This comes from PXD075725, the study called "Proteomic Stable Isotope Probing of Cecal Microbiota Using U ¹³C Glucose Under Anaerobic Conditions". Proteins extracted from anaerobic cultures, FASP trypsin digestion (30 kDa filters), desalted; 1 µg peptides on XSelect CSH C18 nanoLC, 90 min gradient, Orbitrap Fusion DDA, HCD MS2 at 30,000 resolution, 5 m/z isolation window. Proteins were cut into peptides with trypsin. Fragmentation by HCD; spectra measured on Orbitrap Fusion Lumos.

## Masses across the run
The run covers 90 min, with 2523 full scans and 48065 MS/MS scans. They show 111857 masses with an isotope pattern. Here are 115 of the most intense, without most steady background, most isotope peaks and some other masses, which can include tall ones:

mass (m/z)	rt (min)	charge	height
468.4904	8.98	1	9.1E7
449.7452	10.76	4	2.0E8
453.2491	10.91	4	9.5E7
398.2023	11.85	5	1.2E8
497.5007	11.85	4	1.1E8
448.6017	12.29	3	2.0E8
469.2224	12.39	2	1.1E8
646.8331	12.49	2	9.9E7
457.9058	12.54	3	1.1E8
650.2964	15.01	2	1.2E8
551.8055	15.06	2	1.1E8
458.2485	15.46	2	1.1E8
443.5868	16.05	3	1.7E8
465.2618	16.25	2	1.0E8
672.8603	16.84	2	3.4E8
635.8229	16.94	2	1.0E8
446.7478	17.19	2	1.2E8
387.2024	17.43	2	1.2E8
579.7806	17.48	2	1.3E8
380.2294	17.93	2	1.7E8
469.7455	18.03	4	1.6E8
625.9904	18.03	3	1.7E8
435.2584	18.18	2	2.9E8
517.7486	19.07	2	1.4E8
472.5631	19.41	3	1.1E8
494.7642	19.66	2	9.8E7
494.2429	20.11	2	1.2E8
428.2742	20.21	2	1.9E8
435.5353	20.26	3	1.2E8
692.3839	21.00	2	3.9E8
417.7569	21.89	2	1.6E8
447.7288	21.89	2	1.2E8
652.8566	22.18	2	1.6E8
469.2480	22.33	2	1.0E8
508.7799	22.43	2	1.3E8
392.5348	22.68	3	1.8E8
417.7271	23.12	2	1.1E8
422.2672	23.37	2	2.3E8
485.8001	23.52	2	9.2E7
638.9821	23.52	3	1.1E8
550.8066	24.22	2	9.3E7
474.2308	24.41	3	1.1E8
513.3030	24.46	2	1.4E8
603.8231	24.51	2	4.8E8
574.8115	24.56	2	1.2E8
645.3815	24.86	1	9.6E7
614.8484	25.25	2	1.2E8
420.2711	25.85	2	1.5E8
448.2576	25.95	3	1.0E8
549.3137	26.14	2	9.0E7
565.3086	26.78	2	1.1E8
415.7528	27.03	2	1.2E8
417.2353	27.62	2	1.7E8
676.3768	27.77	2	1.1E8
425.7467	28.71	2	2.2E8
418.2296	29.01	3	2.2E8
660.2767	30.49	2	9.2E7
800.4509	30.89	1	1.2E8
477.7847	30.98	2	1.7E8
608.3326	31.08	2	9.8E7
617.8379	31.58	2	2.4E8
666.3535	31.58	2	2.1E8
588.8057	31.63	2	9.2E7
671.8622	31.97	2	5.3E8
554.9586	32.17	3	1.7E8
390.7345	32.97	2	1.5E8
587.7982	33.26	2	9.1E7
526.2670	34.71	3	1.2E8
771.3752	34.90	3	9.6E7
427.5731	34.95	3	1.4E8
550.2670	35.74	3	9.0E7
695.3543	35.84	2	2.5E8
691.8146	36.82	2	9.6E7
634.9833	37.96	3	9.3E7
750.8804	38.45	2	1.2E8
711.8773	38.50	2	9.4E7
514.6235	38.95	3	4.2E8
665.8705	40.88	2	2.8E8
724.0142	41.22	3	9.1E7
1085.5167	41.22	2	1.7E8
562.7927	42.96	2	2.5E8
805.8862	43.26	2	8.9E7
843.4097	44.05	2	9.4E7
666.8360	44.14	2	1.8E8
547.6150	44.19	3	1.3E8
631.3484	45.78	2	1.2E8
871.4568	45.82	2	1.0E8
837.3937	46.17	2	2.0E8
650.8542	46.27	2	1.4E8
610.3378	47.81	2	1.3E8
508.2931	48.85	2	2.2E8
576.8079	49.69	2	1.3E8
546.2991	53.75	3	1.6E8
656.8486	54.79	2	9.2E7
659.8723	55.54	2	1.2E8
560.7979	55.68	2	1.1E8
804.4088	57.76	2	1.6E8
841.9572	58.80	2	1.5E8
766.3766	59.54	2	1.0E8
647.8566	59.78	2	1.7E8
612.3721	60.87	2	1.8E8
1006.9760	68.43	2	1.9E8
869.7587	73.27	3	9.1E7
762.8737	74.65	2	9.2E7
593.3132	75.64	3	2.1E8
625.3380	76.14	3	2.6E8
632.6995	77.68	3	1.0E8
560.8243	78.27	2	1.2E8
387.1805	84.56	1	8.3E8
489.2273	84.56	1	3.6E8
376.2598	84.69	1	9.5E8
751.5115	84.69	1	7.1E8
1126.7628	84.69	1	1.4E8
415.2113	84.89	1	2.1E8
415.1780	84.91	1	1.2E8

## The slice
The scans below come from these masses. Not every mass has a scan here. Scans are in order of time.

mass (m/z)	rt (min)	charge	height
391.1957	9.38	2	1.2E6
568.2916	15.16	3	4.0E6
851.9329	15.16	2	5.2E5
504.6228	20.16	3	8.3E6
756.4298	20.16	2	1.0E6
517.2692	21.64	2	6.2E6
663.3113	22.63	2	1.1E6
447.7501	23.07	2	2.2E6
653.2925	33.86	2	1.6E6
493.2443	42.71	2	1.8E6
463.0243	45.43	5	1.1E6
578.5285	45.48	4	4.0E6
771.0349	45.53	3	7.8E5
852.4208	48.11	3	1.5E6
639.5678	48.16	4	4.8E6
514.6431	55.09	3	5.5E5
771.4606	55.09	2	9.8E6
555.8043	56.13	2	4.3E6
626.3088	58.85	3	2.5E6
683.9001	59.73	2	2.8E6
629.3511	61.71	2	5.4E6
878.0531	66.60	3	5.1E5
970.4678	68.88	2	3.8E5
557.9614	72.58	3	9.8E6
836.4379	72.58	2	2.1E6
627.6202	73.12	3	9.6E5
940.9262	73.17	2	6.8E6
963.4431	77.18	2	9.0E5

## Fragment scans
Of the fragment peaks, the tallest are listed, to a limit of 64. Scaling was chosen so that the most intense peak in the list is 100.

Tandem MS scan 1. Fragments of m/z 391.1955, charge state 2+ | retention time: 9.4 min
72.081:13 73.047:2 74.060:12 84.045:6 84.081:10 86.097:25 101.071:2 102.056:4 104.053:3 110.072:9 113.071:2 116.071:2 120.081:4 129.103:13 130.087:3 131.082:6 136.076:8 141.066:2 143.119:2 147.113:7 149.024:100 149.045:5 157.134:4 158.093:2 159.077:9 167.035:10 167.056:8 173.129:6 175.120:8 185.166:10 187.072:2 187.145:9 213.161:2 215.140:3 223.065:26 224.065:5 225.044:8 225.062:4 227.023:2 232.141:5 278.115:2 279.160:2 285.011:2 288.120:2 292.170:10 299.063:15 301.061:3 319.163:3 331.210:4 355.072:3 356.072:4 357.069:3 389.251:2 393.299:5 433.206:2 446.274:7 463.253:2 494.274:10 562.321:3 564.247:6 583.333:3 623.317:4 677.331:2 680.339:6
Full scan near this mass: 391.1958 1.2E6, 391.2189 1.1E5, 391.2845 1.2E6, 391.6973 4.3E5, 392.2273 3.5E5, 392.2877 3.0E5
Rank 1: TGEYVGR (99%)
Peaks accounted for: 72.08 = imm. V; 74.06 = a1; 84.05 = imm. E-H2O; 102.06 = imm. E; 131.08 = a2; 136.08 = imm. Y; 141.07 = b2-H2O; 158.09 = y1-NH3; 159.08 = b2; 175.12 = y1; 232.14 = y2; 288.12 = b3; 331.21 = y3; 494.27 = y4; 623.32 = y5; 680.34 = y6

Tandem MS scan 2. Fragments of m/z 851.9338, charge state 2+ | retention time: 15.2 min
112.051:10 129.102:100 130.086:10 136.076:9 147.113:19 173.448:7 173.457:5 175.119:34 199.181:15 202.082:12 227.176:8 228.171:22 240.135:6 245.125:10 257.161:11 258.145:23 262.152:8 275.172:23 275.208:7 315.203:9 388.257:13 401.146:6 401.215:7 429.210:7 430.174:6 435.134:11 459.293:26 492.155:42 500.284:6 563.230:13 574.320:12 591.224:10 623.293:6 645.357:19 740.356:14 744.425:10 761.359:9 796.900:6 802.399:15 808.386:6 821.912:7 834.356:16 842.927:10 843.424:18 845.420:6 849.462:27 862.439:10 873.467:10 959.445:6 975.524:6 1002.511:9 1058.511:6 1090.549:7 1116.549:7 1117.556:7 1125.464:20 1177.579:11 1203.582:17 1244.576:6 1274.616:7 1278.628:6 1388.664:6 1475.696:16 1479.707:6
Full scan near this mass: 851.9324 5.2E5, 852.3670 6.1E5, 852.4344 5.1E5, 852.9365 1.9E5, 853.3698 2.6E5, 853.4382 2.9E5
Rank 1: VKSNASNEEVADALQK (99%)
Peaks accounted for: 129.10 = y1-H2O; 130.09 = y1-NH3; 147.11 = y1; 228.17 = b2; 257.16 = y2-H2O; 258.15 = y2-NH3; 275.17 = y2; 315.20 = b3; 388.26 = y3; 401.22 = int. KSNA; 459.29 = y4; 500.28 = b5; 574.32 = y5; 645.36 = y6; 744.43 = y7; 802.40 = y15++; 842.93 = precursor-H2O++; 843.42 = precursor-NH3++; 873.47 = y8; 959.45 = b9; 1002.51 = y9; 1058.51 = b10; 1116.55 = y10; 1117.56 = y10 isotope; 1203.58 = y11; 1244.58 = b12; 1274.62 = y12; 1388.66 = y13; 1475.70 = y14

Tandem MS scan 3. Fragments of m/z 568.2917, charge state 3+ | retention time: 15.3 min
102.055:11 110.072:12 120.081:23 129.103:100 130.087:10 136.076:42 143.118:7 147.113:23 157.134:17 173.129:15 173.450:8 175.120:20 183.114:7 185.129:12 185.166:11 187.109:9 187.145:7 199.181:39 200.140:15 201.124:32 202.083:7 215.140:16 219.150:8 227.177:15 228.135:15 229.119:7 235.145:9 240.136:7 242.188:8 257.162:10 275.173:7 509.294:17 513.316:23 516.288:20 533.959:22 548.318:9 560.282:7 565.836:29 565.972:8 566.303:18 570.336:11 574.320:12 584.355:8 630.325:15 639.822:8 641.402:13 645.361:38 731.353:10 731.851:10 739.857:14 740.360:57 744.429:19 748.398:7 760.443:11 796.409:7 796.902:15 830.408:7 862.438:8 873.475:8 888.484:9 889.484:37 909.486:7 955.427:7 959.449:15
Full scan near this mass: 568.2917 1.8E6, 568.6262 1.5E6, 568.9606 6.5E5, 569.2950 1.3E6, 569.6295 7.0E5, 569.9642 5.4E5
Same neutral mass as scan 2, at another charge and at about the same time. Shared peaks include scan 2's b9, y1, y2, y5, y6, y7 and y8.
Rank 1: VKSNASNEEVADALQK (90%)
Peaks accounted for: 102.06 = imm. E; 129.10 = y1-H2O; 130.09 = y1-NH3; 147.11 = y1; 257.16 = y2-H2O; 275.17 = y2; 574.32 = y5; 645.36 = y6; 744.43 = y7; 830.41 = b8; 873.48 = y8; 959.45 = b9

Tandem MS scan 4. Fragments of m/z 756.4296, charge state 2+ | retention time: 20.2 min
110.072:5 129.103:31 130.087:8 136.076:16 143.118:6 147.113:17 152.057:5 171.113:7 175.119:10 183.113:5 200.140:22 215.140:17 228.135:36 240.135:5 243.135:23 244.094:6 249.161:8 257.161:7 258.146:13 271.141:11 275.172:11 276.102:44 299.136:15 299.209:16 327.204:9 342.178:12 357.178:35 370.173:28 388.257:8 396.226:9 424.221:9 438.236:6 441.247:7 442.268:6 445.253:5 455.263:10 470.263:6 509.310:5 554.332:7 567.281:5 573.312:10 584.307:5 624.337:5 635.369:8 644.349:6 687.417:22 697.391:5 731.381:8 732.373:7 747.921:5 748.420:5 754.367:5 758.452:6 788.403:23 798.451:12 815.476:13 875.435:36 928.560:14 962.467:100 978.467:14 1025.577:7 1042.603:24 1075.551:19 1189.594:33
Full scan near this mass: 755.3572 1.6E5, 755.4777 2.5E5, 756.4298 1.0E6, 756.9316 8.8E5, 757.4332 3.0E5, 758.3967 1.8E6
Rank 1: LENLNLQGNKIQK (99%)
Peaks accounted for: 129.10 = y1-H2O; 130.09 = y1-NH3; 147.11 = y1; 215.14 = a2; 243.14 = b2; 257.16 = y2-H2O; 258.15 = y2-NH3; 275.17 = y2; 342.18 = int. NLN; 357.18 = b3; 388.26 = y3; 442.27 = a4; 455.26 = int. NLNL; 470.26 = b4; 567.28 = b5-NH3; 584.31 = b5; 635.37 = y11++; 687.42 = y6; 697.39 = b6; 747.92 = precursor-NH3++; 748.42 = precursor-NH3++ isotope; 798.45 = y7-NH3; 815.48 = y7; 928.56 = y8; 1025.58 = y9-NH3; 1042.60 = y9

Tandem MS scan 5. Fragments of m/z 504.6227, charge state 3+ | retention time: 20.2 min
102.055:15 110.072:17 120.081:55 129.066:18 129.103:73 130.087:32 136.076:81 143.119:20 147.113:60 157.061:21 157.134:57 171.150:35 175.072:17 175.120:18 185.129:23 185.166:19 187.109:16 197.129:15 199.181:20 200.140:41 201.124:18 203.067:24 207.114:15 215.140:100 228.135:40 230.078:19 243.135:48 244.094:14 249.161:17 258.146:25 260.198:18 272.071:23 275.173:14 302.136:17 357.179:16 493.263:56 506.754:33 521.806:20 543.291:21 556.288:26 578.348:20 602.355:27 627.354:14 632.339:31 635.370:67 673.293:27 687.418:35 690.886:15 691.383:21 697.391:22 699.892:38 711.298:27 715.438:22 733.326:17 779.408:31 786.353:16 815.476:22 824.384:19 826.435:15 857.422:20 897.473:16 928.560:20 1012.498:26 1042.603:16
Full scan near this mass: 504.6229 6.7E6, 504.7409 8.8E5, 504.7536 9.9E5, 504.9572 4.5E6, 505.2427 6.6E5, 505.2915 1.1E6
Same neutral mass as scan 4, in a different charge state and at about the same time. Recurring here: that scan's b6, y1, y2, y6, y7, y8, y9 and y11++.
Rank 1: LENLNLQGNKIQK (99%)
Peaks accounted for: 102.06 = imm. E; 129.10 = y1-H2O; 130.09 = y1-NH3; 147.11 = y1; 215.14 = a2; 243.14 = b2; 258.15 = y2-NH3; 275.17 = y2; 357.18 = b3; 521.81 = y9++; 578.35 = y10++; 635.37 = y11++; 687.42 = y6; 690.89 = y12-H2O++; 691.38 = y12-NH3++; 697.39 = b6; 699.89 = y12++; 815.48 = y7; 928.56 = y8; 1042.60 = y9

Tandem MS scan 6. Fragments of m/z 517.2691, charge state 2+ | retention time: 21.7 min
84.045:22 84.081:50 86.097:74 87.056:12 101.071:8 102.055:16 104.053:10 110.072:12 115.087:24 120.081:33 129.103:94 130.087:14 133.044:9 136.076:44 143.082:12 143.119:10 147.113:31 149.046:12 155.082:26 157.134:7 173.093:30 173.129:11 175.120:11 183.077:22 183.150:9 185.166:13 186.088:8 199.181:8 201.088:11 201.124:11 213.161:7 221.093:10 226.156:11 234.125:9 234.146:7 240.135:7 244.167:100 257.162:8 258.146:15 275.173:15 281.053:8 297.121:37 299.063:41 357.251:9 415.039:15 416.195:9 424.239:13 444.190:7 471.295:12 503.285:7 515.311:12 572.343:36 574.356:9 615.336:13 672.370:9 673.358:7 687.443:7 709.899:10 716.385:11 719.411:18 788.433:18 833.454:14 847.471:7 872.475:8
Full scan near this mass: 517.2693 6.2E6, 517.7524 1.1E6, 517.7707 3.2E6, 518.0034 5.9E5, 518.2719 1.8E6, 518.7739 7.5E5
Rank 1: EANFTNIPK (99%)
Peaks accounted for: 84.05 = imm. E-H2O; 84.08 = imm. K-NH3; 86.10 = imm. L/I; 87.06 = imm. N; 102.06 = a1; 120.08 = imm. F; 129.10 = y1-H2O; 130.09 = y1-NH3; 147.11 = y1; 173.09 = a2; 183.08 = b2-H2O; 201.09 = b2; 226.16 = y2-H2O; 244.17 = y2; 297.12 = b3-H2O; 357.25 = y3; 444.19 = b4-H2O; 471.30 = y4; 572.34 = y5; 719.41 = y6; 833.45 = y7

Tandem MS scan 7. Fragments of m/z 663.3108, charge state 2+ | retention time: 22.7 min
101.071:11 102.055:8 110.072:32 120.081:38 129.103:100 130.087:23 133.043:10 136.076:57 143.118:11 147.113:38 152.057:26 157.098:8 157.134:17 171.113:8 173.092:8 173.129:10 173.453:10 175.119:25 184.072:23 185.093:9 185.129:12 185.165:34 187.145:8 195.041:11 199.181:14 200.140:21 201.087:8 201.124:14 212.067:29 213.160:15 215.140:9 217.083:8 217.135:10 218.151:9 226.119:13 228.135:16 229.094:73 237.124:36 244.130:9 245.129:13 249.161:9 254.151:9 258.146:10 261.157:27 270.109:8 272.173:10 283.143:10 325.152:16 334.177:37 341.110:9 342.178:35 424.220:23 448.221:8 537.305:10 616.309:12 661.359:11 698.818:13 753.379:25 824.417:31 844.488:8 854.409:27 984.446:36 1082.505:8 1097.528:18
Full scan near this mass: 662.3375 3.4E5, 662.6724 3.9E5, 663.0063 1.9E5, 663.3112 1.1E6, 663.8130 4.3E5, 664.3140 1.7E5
Rank 1: NNLC(cam)ASELYNK (99%)
Peaks accounted for: 102.06 = imm. E; 129.10 = y1-H2O; 130.09 = y1-NH3; 133.04 = imm. C(cam); 136.08 = imm. Y; 147.11 = y1; 212.07 = b2-NH3; 229.09 = b2; 244.13 = y2-NH3; 261.16 = y2; 325.15 = b3-NH3; 342.18 = b3; 424.22 = y3; 537.31 = y4; 753.38 = y6; 824.42 = y7; 984.45 = y8; 1097.53 = y9

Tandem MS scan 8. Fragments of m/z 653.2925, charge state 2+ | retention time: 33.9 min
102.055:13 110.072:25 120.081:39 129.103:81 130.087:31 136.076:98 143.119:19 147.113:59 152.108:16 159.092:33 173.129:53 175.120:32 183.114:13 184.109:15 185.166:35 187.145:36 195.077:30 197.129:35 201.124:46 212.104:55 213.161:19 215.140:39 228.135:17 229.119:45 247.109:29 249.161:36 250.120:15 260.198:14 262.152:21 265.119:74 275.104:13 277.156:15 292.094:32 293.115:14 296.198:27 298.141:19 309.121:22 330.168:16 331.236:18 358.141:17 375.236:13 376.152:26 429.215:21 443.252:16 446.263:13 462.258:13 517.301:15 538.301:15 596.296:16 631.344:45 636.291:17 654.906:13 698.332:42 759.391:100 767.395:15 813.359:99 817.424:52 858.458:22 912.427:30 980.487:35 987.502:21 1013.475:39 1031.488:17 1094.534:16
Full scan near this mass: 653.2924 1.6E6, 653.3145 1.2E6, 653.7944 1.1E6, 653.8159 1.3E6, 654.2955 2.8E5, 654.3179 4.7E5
Rank 1: EYTVDC(cam)YISR (99%)
Peaks accounted for: 102.06 = a1; 136.08 = imm. Y; 175.12 = y1; 262.15 = y2; 265.12 = a2; 275.10 = b2-H2O; 293.12 = b2; 375.24 = y3; 376.15 = b3-H2O; 538.30 = y4; 698.33 = y5; 813.36 = y6; 912.43 = y7; 1013.48 = y8

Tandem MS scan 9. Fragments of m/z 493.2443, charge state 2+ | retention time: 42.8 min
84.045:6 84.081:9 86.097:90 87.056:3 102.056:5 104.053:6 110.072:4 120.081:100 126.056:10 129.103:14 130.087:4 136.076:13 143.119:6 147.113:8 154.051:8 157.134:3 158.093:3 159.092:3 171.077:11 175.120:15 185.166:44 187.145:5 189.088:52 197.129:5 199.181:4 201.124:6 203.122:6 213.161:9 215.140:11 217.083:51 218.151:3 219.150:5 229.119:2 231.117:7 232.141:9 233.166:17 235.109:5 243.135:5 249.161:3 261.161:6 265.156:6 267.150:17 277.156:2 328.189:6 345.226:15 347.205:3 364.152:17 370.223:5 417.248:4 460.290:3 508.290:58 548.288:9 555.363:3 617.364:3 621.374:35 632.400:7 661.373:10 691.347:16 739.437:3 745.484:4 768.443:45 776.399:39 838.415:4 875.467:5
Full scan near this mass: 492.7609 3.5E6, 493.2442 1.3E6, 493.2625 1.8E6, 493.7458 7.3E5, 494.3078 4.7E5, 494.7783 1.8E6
Rank 1: FFGGDLMAK (95%)
Peaks accounted for: 84.08 = imm. K-NH3; 86.10 = imm. L/I; 104.05 = imm. M; 120.08 = imm. F; 129.10 = y1-H2O; 130.09 = y1-NH3; 147.11 = y1; 201.12 = y2-NH3; 218.15 = y2; 267.15 = a2; 691.35 = y7; 838.42 = y8
Likely also present: SEFLYLGR, 2+, precursor 492.76. Ions: 175.12 = y1; 217.08 = b2; 232.14 = y2; 345.23 = y3; 364.15 = b3; 508.29 = y4; 621.37 = y5; 768.44 = y6

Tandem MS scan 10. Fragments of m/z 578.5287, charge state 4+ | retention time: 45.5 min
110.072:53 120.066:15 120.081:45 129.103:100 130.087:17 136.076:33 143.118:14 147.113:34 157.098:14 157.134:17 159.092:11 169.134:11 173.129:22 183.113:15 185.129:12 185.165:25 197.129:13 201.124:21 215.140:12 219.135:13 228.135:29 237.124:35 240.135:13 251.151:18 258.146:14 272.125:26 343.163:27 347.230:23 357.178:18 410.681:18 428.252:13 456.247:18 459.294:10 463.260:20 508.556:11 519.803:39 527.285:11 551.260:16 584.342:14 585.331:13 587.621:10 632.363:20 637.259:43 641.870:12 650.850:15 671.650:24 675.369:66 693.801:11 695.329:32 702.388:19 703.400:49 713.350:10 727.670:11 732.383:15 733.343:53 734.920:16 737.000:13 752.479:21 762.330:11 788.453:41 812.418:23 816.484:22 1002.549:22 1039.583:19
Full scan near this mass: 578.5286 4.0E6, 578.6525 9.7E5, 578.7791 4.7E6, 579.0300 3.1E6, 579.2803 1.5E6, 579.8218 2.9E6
Rank 1: INAHDC(cam)HYFDLHLSELAQK (99%)
Peaks accounted for: 110.07 = imm. H; 120.08 = imm. F; 129.10 = y1-H2O; 130.09 = y1-NH3; 136.08 = imm. Y; 147.11 = y1; 157.13 = int. LA-CO; 173.13 = int. LS-CO; 183.11 = int. LS-H2O; 185.13 = int. LA; 201.12 = int. LS; 228.14 = b2; 251.15 = int. LH; 258.15 = y2-NH3; 459.29 = y4; 463.26 = y8++; 508.56 = b12+++; 519.80 = y9++; 551.26 = b5; 587.62 = y14+++; 637.26 = b10++; 650.85 = y11++; 671.65 = y16+++; 675.37 = y6; 693.80 = b11++; 695.33 = y17+++; 732.38 = y12++; 733.34 = y18+++; 762.33 = b12++; 788.45 = y7

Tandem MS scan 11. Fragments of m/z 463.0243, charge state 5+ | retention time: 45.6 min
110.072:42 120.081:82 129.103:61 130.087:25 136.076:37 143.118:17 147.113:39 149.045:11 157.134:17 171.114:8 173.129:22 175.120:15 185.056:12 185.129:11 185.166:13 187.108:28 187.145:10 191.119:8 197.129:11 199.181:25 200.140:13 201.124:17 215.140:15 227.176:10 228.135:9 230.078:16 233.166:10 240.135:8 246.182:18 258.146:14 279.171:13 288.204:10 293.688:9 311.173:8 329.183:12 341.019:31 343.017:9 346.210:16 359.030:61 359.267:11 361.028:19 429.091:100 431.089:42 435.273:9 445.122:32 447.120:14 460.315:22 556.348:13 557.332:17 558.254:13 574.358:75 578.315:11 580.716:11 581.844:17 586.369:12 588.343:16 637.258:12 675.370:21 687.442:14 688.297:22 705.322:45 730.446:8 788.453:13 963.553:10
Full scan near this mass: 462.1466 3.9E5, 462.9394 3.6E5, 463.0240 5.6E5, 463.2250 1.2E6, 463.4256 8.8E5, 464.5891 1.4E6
The same neutral mass as scan 10, at another charge and at about the same time. Shared peaks include scan 10's b2, b10++, y1, y6 and y7.
Rank 1: INAHDC(cam)HYFDLHLSELAQK (90%)
Peaks accounted for: 110.07 = imm. H; 120.08 = imm. F; 129.10 = y1-H2O; 130.09 = y1-NH3; 136.08 = imm. Y; 147.11 = y1; 200.14 = a2; 228.14 = b2; 258.15 = y2-NH3; 329.18 = y3-NH3; 346.21 = y3; 588.34 = y5; 637.26 = b10++; 675.37 = y6; 788.45 = y7

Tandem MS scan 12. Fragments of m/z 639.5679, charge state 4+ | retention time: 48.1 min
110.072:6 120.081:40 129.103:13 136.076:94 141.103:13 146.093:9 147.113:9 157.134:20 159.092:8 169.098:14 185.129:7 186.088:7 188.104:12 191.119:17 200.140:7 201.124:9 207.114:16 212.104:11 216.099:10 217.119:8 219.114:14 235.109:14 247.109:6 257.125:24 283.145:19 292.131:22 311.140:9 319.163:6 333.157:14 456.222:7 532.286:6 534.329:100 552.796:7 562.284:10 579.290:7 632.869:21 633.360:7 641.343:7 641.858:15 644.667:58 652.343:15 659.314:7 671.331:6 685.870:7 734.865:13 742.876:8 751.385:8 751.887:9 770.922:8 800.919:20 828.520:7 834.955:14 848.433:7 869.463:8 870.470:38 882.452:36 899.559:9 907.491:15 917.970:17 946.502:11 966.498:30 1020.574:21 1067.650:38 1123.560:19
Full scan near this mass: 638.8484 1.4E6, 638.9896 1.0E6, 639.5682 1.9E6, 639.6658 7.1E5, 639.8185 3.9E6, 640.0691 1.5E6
Rank 1: GAYFANPAYVQIHPTC(cam)IPVHGDK (99%)
Peaks accounted for: 110.07 = imm. H; 120.08 = imm. F; 129.10 = y1-H2O; 136.08 = imm. Y; 147.11 = y1; 292.13 = b3; 319.16 = y3; 333.16 = int. FAN; 456.22 = y4; 562.28 = y10++; 644.67 = y17+++; 652.34 = y6; 742.88 = y13-NH3++; 751.39 = y13++; 751.89 = y13++ isotope; 800.92 = y14++; 882.45 = y15++; 917.97 = y16++; 966.50 = y17++; 1123.56 = y10

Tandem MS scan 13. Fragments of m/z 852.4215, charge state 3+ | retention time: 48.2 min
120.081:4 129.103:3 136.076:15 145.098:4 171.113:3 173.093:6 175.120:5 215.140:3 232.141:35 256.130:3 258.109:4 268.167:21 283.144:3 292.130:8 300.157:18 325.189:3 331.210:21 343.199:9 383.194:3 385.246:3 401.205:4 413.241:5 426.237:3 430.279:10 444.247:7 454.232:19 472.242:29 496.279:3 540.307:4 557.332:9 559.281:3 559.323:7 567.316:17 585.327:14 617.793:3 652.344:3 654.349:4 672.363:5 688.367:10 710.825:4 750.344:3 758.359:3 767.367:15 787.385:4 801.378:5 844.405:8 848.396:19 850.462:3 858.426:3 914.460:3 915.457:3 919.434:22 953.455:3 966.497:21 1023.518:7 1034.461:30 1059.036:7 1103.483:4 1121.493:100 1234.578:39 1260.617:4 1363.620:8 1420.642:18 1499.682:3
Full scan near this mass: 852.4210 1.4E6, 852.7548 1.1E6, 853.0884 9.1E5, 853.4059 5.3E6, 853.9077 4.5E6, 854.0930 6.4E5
Same neutral mass as scan 12, at another charge and at about the same time. The peaks in common include that scan's b3, y6 and y17++.
Rank 1: GAYFANPAYVQIHPTC(cam)IPVHGDK (90%)
Peaks accounted for: 120.08 = imm. F; 129.10 = y1-H2O; 136.08 = imm. Y; 292.13 = b3; 454.23 = y8-H2O++; 652.34 = y6; 966.50 = y17++; 1023.52 = y18++; 1059.04 = y19++; 1260.62 = y11
Likely also present: ATLGEISDAC(cam)EEVVGR, 2+, precursor 853.41. Ions: 173.09 = b2; 175.12 = y1; 232.14 = y2; 331.21 = y3; 343.20 = b4; 430.28 = y4; 472.24 = b5; 559.32 = y5; 585.33 = b6; 672.36 = b7; 688.37 = y6; 787.39 = b8; 848.40 = y7; 858.43 = b9; 919.43 = y8; 1034.46 = y9; 1121.49 = y10; 1234.58 = y11; 1363.62 = y12; 1420.64 = y13

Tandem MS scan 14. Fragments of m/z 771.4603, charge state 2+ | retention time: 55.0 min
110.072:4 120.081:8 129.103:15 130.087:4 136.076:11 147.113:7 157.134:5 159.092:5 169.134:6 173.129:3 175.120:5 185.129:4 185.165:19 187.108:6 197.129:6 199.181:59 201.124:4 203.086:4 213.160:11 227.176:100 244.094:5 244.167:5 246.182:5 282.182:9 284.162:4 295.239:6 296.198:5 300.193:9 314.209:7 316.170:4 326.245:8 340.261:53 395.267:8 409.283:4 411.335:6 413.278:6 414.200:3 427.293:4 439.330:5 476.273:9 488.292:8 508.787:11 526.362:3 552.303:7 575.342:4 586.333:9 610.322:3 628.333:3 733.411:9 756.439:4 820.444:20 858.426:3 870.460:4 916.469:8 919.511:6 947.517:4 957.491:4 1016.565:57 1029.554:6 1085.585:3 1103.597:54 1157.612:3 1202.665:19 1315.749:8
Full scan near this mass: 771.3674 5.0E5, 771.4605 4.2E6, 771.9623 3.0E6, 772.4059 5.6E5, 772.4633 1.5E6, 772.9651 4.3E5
Rank 1: ILLVSPVSGTVTEVK (99%)
Peaks accounted for: 129.10 = y1-H2O; 130.09 = y1-NH3; 147.11 = y1; 169.13 = int. PV-CO; 173.13 = int. TV-CO; 185.17 = int. LV-CO; 187.11 = int. VS; 197.13 = int. PV; 199.18 = a2; 201.12 = int. TV; 213.16 = int. LV; 227.18 = b2; 246.18 = y2; 282.18 = int. LVS-H2O; 284.16 = int. VSP; 300.19 = int. LVS; 326.25 = int. LLV; 340.26 = b3; 411.34 = a4; 413.28 = int. LLVS; 439.33 = b4; 476.27 = y4; 508.79 = y10++; 526.36 = b5; 552.30 = y11++; 575.34 = y5; 733.41 = y7; 820.44 = y8; 919.51 = y9; 1016.57 = y10; 1085.59 = y11-H2O; 1103.60 = y11; 1202.67 = y12; 1315.75 = y13
Likely also present: MALAQLC(cam)GLPVNTR, 2+, precursor 772.41. Ions: 175.12 = y1; 203.09 = b2; 316.17 = b3; 586.33 = y5; 756.44 = y7; 916.47 = y8; 1029.55 = y9; 1157.61 = y10

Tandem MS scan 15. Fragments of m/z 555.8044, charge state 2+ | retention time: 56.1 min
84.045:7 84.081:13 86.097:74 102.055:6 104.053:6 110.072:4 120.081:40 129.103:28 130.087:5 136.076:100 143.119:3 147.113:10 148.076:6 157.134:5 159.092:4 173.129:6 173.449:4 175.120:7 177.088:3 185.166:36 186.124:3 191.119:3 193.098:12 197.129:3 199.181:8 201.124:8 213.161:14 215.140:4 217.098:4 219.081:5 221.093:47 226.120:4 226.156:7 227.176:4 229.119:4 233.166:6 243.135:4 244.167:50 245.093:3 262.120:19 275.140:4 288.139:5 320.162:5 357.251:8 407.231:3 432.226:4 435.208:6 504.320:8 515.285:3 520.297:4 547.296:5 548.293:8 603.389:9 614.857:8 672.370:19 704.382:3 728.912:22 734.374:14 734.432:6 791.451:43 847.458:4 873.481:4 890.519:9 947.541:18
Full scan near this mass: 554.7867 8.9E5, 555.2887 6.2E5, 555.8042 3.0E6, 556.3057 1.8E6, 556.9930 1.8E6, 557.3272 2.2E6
Rank 1: YGVGMVFLPK (99%)
Peaks accounted for: 84.08 = imm. K-NH3; 86.10 = imm. L/I; 104.05 = imm. M; 120.08 = imm. F; 129.10 = y1-H2O; 130.09 = y1-NH3; 136.08 = imm. Y; 147.11 = y1; 193.10 = a2; 221.09 = b2; 226.16 = y2-H2O; 244.17 = y2; 288.14 = int. VGM; 320.16 = b3; 357.25 = y3; 435.21 = int. GMVF; 504.32 = y4; 547.30 = precursor-NH3++; 603.39 = y5; 734.43 = y6; 791.45 = y7; 890.52 = y8; 947.54 = y9

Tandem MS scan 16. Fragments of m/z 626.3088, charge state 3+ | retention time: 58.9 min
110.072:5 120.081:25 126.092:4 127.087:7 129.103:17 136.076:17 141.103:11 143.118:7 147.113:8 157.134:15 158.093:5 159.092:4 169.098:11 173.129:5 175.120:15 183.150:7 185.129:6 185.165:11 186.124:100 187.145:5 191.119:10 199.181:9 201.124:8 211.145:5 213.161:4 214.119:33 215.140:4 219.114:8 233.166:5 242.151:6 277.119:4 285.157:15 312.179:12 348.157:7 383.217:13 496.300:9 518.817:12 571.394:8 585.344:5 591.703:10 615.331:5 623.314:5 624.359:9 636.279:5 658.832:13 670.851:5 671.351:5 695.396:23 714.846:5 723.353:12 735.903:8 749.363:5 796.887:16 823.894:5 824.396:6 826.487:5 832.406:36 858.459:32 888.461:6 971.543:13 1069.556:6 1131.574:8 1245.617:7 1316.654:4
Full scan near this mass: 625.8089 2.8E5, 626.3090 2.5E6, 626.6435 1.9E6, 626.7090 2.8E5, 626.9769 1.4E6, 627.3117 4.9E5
Rank 1: NVAFEANC(cam)LYAQLAHR (99%)
Peaks accounted for: 110.07 = imm. H; 120.08 = imm. F; 136.08 = imm. Y; 157.13 = int. LA-CO; 158.09 = y1-NH3; 175.12 = y1; 185.13 = int. LA; 186.12 = a2; 191.12 = int. AF-CO; 214.12 = b2; 219.11 = int. AF; 242.15 = int. QL; 277.12 = int. FE; 285.16 = b3; 312.18 = y2; 348.16 = int. AFE; 383.22 = y3; 496.30 = y4; 623.31 = y10++; 624.36 = y5; 658.83 = y11++; 695.40 = y6; 714.85 = y12-NH3++; 723.35 = y12++; 796.89 = y13++; 823.89 = y14-NH3++; 824.40 = y14-NH3++ isotope; 832.41 = y14++; 858.46 = y7; 971.54 = y8; 1131.57 = y9; 1245.62 = y10; 1316.65 = y11

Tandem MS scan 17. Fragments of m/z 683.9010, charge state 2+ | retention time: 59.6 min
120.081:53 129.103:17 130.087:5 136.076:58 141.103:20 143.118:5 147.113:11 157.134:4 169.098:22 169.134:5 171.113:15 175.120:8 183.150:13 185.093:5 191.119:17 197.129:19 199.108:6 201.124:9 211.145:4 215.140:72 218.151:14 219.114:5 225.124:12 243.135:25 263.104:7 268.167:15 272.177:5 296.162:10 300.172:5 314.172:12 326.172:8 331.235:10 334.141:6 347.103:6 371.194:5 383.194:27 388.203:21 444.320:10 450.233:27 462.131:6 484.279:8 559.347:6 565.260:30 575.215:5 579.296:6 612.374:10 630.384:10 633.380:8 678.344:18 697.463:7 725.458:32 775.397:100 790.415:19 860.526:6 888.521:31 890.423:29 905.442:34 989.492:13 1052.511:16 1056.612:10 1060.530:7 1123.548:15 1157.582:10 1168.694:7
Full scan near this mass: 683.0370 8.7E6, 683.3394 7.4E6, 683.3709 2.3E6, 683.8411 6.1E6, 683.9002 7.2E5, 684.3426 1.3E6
Rank 1: TPPVAIQLLEASK (90%)
Peaks accounted for: 129.10 = y1-H2O; 130.09 = y1-NH3; 147.11 = y1; 171.11 = a2; 199.11 = b2; 268.17 = a3; 296.16 = b3; 633.38 = y12++; 1168.69 = y11
Likely also present: KIAELGIYPAVDPLDSTSR, 3+, precursor 682.37. Ions: 175.12 = y1; 450.23 = y4; 565.26 = y5; 612.37 = b6; 678.34 = y6; 725.46 = b7; 775.40 = y7; 888.52 = b8; 890.42 = y8; 989.49 = y9; 1056.61 = b10; 1060.53 = y10; 1157.58 = y11

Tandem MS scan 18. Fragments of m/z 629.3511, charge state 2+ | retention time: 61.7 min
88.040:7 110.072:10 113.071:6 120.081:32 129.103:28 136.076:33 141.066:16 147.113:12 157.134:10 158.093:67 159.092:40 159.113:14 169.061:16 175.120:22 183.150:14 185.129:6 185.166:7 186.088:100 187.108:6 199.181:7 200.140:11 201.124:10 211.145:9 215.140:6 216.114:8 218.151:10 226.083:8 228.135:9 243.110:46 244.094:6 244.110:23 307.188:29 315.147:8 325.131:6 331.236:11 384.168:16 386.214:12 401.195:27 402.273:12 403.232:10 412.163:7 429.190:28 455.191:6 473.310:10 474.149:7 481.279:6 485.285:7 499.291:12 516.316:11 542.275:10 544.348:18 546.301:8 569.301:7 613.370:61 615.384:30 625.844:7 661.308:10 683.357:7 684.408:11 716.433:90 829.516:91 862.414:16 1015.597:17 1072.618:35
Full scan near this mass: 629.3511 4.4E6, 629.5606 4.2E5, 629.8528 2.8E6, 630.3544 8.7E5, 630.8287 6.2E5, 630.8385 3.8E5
Rank 1: NAGWLTAAAALAK (99%)
Peaks accounted for: 129.10 = y1-H2O; 147.11 = y1; 157.13 = int. AL-CO; 158.09 = a2; 159.09 = imm. W; 169.06 = b2-NH3; 185.13 = int. AL; 186.09 = b2; 200.14 = y2-H2O; 201.12 = y2-NH3; 215.14 = int. LT; 216.11 = int. GW-CO; 218.15 = y2; 226.08 = b3-NH3; 243.11 = b3; 244.11 = int. GW; 315.15 = int. AGW; 331.24 = y3; 401.20 = a4; 402.27 = y4; 412.16 = b4-NH3; 429.19 = b4; 473.31 = y5; 542.28 = b5; 544.35 = y6; 615.38 = y7; 716.43 = y8; 829.52 = y9; 1015.60 = y10; 1072.62 = y11

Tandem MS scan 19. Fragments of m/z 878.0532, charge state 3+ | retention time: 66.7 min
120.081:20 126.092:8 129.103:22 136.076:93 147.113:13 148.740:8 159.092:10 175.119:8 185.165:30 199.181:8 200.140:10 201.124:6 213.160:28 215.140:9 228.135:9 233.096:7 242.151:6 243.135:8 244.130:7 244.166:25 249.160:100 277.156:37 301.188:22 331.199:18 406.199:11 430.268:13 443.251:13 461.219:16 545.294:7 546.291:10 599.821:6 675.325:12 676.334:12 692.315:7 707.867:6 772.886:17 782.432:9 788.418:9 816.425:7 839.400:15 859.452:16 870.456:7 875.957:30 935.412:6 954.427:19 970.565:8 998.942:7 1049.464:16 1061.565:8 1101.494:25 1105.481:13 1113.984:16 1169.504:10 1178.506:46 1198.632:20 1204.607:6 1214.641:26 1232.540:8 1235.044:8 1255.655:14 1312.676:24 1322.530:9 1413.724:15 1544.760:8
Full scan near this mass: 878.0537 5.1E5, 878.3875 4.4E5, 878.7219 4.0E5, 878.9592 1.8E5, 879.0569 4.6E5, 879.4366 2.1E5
Rank 1: YLEETQEYDKTMFDYMDVSPK (99%)
Peaks accounted for: 120.08 = imm. F; 129.10 = y1-H2O; 136.08 = imm. Y; 147.11 = y1; 215.14 = int. LE-CO; 233.10 = int. TM; 243.14 = int. LE; 244.13 = int. DK; 244.17 = y2; 249.16 = a2; 277.16 = b2; 331.20 = y3; 406.20 = b3; 430.27 = y4; 545.29 = y5; 676.33 = y6; 839.40 = y7; 954.43 = y8; 998.94 = y16++; 1049.46 = y17++; 1101.49 = y9; 1105.48 = y18-NH3++; 1113.98 = y18++; 1169.50 = y19-H2O++; 1178.51 = y19++; 1232.54 = y10; 1235.04 = y20++
Likely also present: IVMTGGPELALELEER, 2+, precursor 878.96. Ions: 175.12 = y1; 213.16 = b2; 546.29 = y4; 788.42 = y6; 859.45 = y7; 1198.63 = y10; 1255.66 = y11; 1312.68 = y12; 1413.72 = y13; 1544.76 = y14

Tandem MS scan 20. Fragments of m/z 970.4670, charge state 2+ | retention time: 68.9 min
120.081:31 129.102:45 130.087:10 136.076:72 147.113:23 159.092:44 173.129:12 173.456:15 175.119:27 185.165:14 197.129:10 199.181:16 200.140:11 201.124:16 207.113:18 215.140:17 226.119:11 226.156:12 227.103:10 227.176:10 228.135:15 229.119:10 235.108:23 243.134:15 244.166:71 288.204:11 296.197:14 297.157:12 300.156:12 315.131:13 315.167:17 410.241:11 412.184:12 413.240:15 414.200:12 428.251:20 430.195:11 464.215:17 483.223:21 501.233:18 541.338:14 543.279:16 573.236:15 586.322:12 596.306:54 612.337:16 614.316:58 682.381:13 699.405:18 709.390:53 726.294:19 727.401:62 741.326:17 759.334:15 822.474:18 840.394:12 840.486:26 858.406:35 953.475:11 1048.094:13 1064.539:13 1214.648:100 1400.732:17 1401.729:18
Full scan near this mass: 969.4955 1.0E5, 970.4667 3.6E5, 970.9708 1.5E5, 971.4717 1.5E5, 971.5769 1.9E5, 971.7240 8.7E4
Rank 1: YASSMWPDMTQSVVIPK (90%)
Peaks accounted for: 129.10 = y1-H2O; 130.09 = y1-NH3; 136.08 = imm. Y; 147.11 = y1; 159.09 = imm. W; 207.11 = a2; 226.16 = y2-H2O; 235.11 = b2; 244.17 = y2; 297.16 = int. QSV-H2O; 315.17 = int. QSV; 573.24 = int. PDMTQ; 726.29 = b6; 1214.65 = y11; 1400.73 = y12; 1401.73 = y12 isotope

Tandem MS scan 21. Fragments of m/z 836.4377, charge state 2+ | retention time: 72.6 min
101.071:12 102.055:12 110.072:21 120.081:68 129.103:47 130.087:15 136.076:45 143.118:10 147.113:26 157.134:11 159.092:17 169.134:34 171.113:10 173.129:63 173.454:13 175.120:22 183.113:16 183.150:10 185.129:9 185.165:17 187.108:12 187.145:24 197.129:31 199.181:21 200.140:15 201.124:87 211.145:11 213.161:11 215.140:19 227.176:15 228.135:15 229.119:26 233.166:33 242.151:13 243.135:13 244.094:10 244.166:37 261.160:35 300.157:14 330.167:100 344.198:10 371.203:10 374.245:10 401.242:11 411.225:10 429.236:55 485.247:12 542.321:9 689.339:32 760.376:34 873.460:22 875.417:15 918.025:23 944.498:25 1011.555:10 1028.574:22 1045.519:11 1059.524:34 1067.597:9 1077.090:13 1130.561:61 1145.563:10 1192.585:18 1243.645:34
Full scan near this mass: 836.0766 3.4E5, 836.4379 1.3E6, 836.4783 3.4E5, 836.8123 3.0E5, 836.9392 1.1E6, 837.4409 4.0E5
Rank 1: SLEVIADALAGFNHSK (99%)
Peaks accounted for: 102.06 = imm. E; 110.07 = imm. H; 120.08 = imm. F; 129.10 = y1-H2O; 130.09 = y1-NH3; 147.11 = y1; 157.13 = int. IA-CO; 173.13 = a2; 183.11 = b2-H2O; 185.13 = int. IA; 185.17 = int. VI-CO; 201.12 = b2; 213.16 = int. VI; 215.14 = int. LE-CO; 229.12 = int. EV; 242.15 = int. LAG; 243.14 = int. LE; 300.16 = int. IAD; 330.17 = b3; 371.20 = y3; 401.24 = a4; 411.23 = b4-H2O; 429.24 = b4; 485.25 = y4; 542.32 = b5; 689.34 = y6; 760.38 = y7; 873.46 = y8; 944.50 = y9; 1059.52 = y10; 1130.56 = y11; 1243.65 = y12

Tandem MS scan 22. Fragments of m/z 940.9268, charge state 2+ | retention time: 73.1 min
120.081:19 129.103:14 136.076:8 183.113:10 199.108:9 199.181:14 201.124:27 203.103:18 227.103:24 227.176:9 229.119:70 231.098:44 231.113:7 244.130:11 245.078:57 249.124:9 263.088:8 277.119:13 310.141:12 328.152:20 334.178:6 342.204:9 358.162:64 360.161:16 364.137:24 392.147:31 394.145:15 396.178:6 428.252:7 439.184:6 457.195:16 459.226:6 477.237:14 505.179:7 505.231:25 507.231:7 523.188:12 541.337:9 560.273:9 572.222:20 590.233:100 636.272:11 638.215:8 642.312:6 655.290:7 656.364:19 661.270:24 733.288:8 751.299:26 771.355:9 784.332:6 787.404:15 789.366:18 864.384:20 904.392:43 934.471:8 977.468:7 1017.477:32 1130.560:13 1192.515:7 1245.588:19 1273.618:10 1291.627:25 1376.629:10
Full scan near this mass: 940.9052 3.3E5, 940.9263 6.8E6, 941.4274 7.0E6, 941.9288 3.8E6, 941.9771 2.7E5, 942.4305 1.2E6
Rank 1: LDEFMDLIDKAPETED (99%)
Peaks accounted for: 120.08 = imm. F; 199.11 = int. PE-CO; 199.18 = int. LI-CO; 201.12 = a2; 203.10 = int. ET-CO; 227.10 = int. PE; 227.18 = int. LI; 229.12 = b2; 231.10 = int. ET; 244.13 = int. DK; 245.08 = y2-H2O; 249.12 = int. EF-CO; 263.09 = y2; 277.12 = int. EF; 310.14 = int. PET-H2O; 328.15 = int. PET; 342.20 = int. DLI; 358.16 = b3; 360.16 = int. MDL; 364.14 = y3; 392.15 = int. DEF; 394.15 = int. FMD; 428.25 = int. IDKA; 457.20 = int. PETE; 477.24 = a4; 505.23 = b4; 507.23 = int. FMDL; 523.19 = int. DEFM; 572.22 = y5-H2O; 590.23 = y5; 636.27 = b5; 661.27 = y6; 733.29 = b6-H2O; 751.30 = b6; 771.36 = y7-H2O; 789.37 = y7; 864.38 = b7; 904.39 = y8; 977.47 = b8; 1017.48 = y9; 1130.56 = y10; 1245.59 = y11; 1273.62 = b11-H2O; 1291.63 = b11; 1376.63 = y12

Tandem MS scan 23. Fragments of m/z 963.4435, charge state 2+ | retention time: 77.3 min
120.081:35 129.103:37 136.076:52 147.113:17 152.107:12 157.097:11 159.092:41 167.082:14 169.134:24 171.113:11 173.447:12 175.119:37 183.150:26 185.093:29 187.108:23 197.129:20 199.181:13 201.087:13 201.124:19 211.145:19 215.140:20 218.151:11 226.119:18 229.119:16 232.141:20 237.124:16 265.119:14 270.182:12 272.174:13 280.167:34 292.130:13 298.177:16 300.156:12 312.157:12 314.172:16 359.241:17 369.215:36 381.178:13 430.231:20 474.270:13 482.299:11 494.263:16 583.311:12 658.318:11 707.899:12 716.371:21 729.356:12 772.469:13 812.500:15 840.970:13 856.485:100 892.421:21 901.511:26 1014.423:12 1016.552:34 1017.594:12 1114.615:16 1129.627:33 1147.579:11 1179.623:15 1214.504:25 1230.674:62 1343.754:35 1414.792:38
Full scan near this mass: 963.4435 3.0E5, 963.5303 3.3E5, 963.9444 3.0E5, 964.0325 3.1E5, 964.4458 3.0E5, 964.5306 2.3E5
Rank 1: EALVEAVAETSEEFMDR (90%)
Peaks accounted for: 120.08 = imm. F; 175.12 = y1; 201.09 = b2; 314.17 = b3; 1014.42 = y8; 1214.50 = y10

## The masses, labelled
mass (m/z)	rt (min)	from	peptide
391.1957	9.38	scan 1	TGEYVGR
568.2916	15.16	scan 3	VKSNASNEEVADALQK
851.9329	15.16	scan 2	VKSNASNEEVADALQK
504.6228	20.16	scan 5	LENLNLQGNKIQK
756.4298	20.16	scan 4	LENLNLQGNKIQK
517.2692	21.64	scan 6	EANFTNIPK
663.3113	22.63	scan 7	NNLC(cam)ASELYNK
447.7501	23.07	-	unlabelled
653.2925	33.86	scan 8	EYTVDC(cam)YISR
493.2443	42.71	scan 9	FFGGDLMAK
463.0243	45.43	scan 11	INAHDC(cam)HYFDLHLSELAQK
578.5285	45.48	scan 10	INAHDC(cam)HYFDLHLSELAQK
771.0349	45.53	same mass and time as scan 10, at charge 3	INAHDC(cam)HYFDLHLSELAQK
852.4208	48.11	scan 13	GAYFANPAYVQIHPTC(cam)IPVHGDK
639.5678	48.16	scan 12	GAYFANPAYVQIHPTC(cam)IPVHGDK
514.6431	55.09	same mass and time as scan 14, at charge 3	ILLVSPVSGTVTEVK
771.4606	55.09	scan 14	ILLVSPVSGTVTEVK
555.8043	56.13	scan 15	YGVGMVFLPK
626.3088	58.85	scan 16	NVAFEANC(cam)LYAQLAHR
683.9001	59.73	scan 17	TPPVAIQLLEASK
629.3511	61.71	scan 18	NAGWLTAAAALAK
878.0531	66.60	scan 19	YLEETQEYDKTMFDYMDVSPK
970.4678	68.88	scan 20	YASSMWPDMTQSVVIPK
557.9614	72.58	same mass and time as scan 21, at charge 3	SLEVIADALAGFNHSK
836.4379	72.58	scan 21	SLEVIADALAGFNHSK
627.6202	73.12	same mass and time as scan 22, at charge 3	LDEFMDLIDKAPETED
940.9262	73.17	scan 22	LDEFMDLIDKAPETED
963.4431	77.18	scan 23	EALVEAVAETSEEFMDR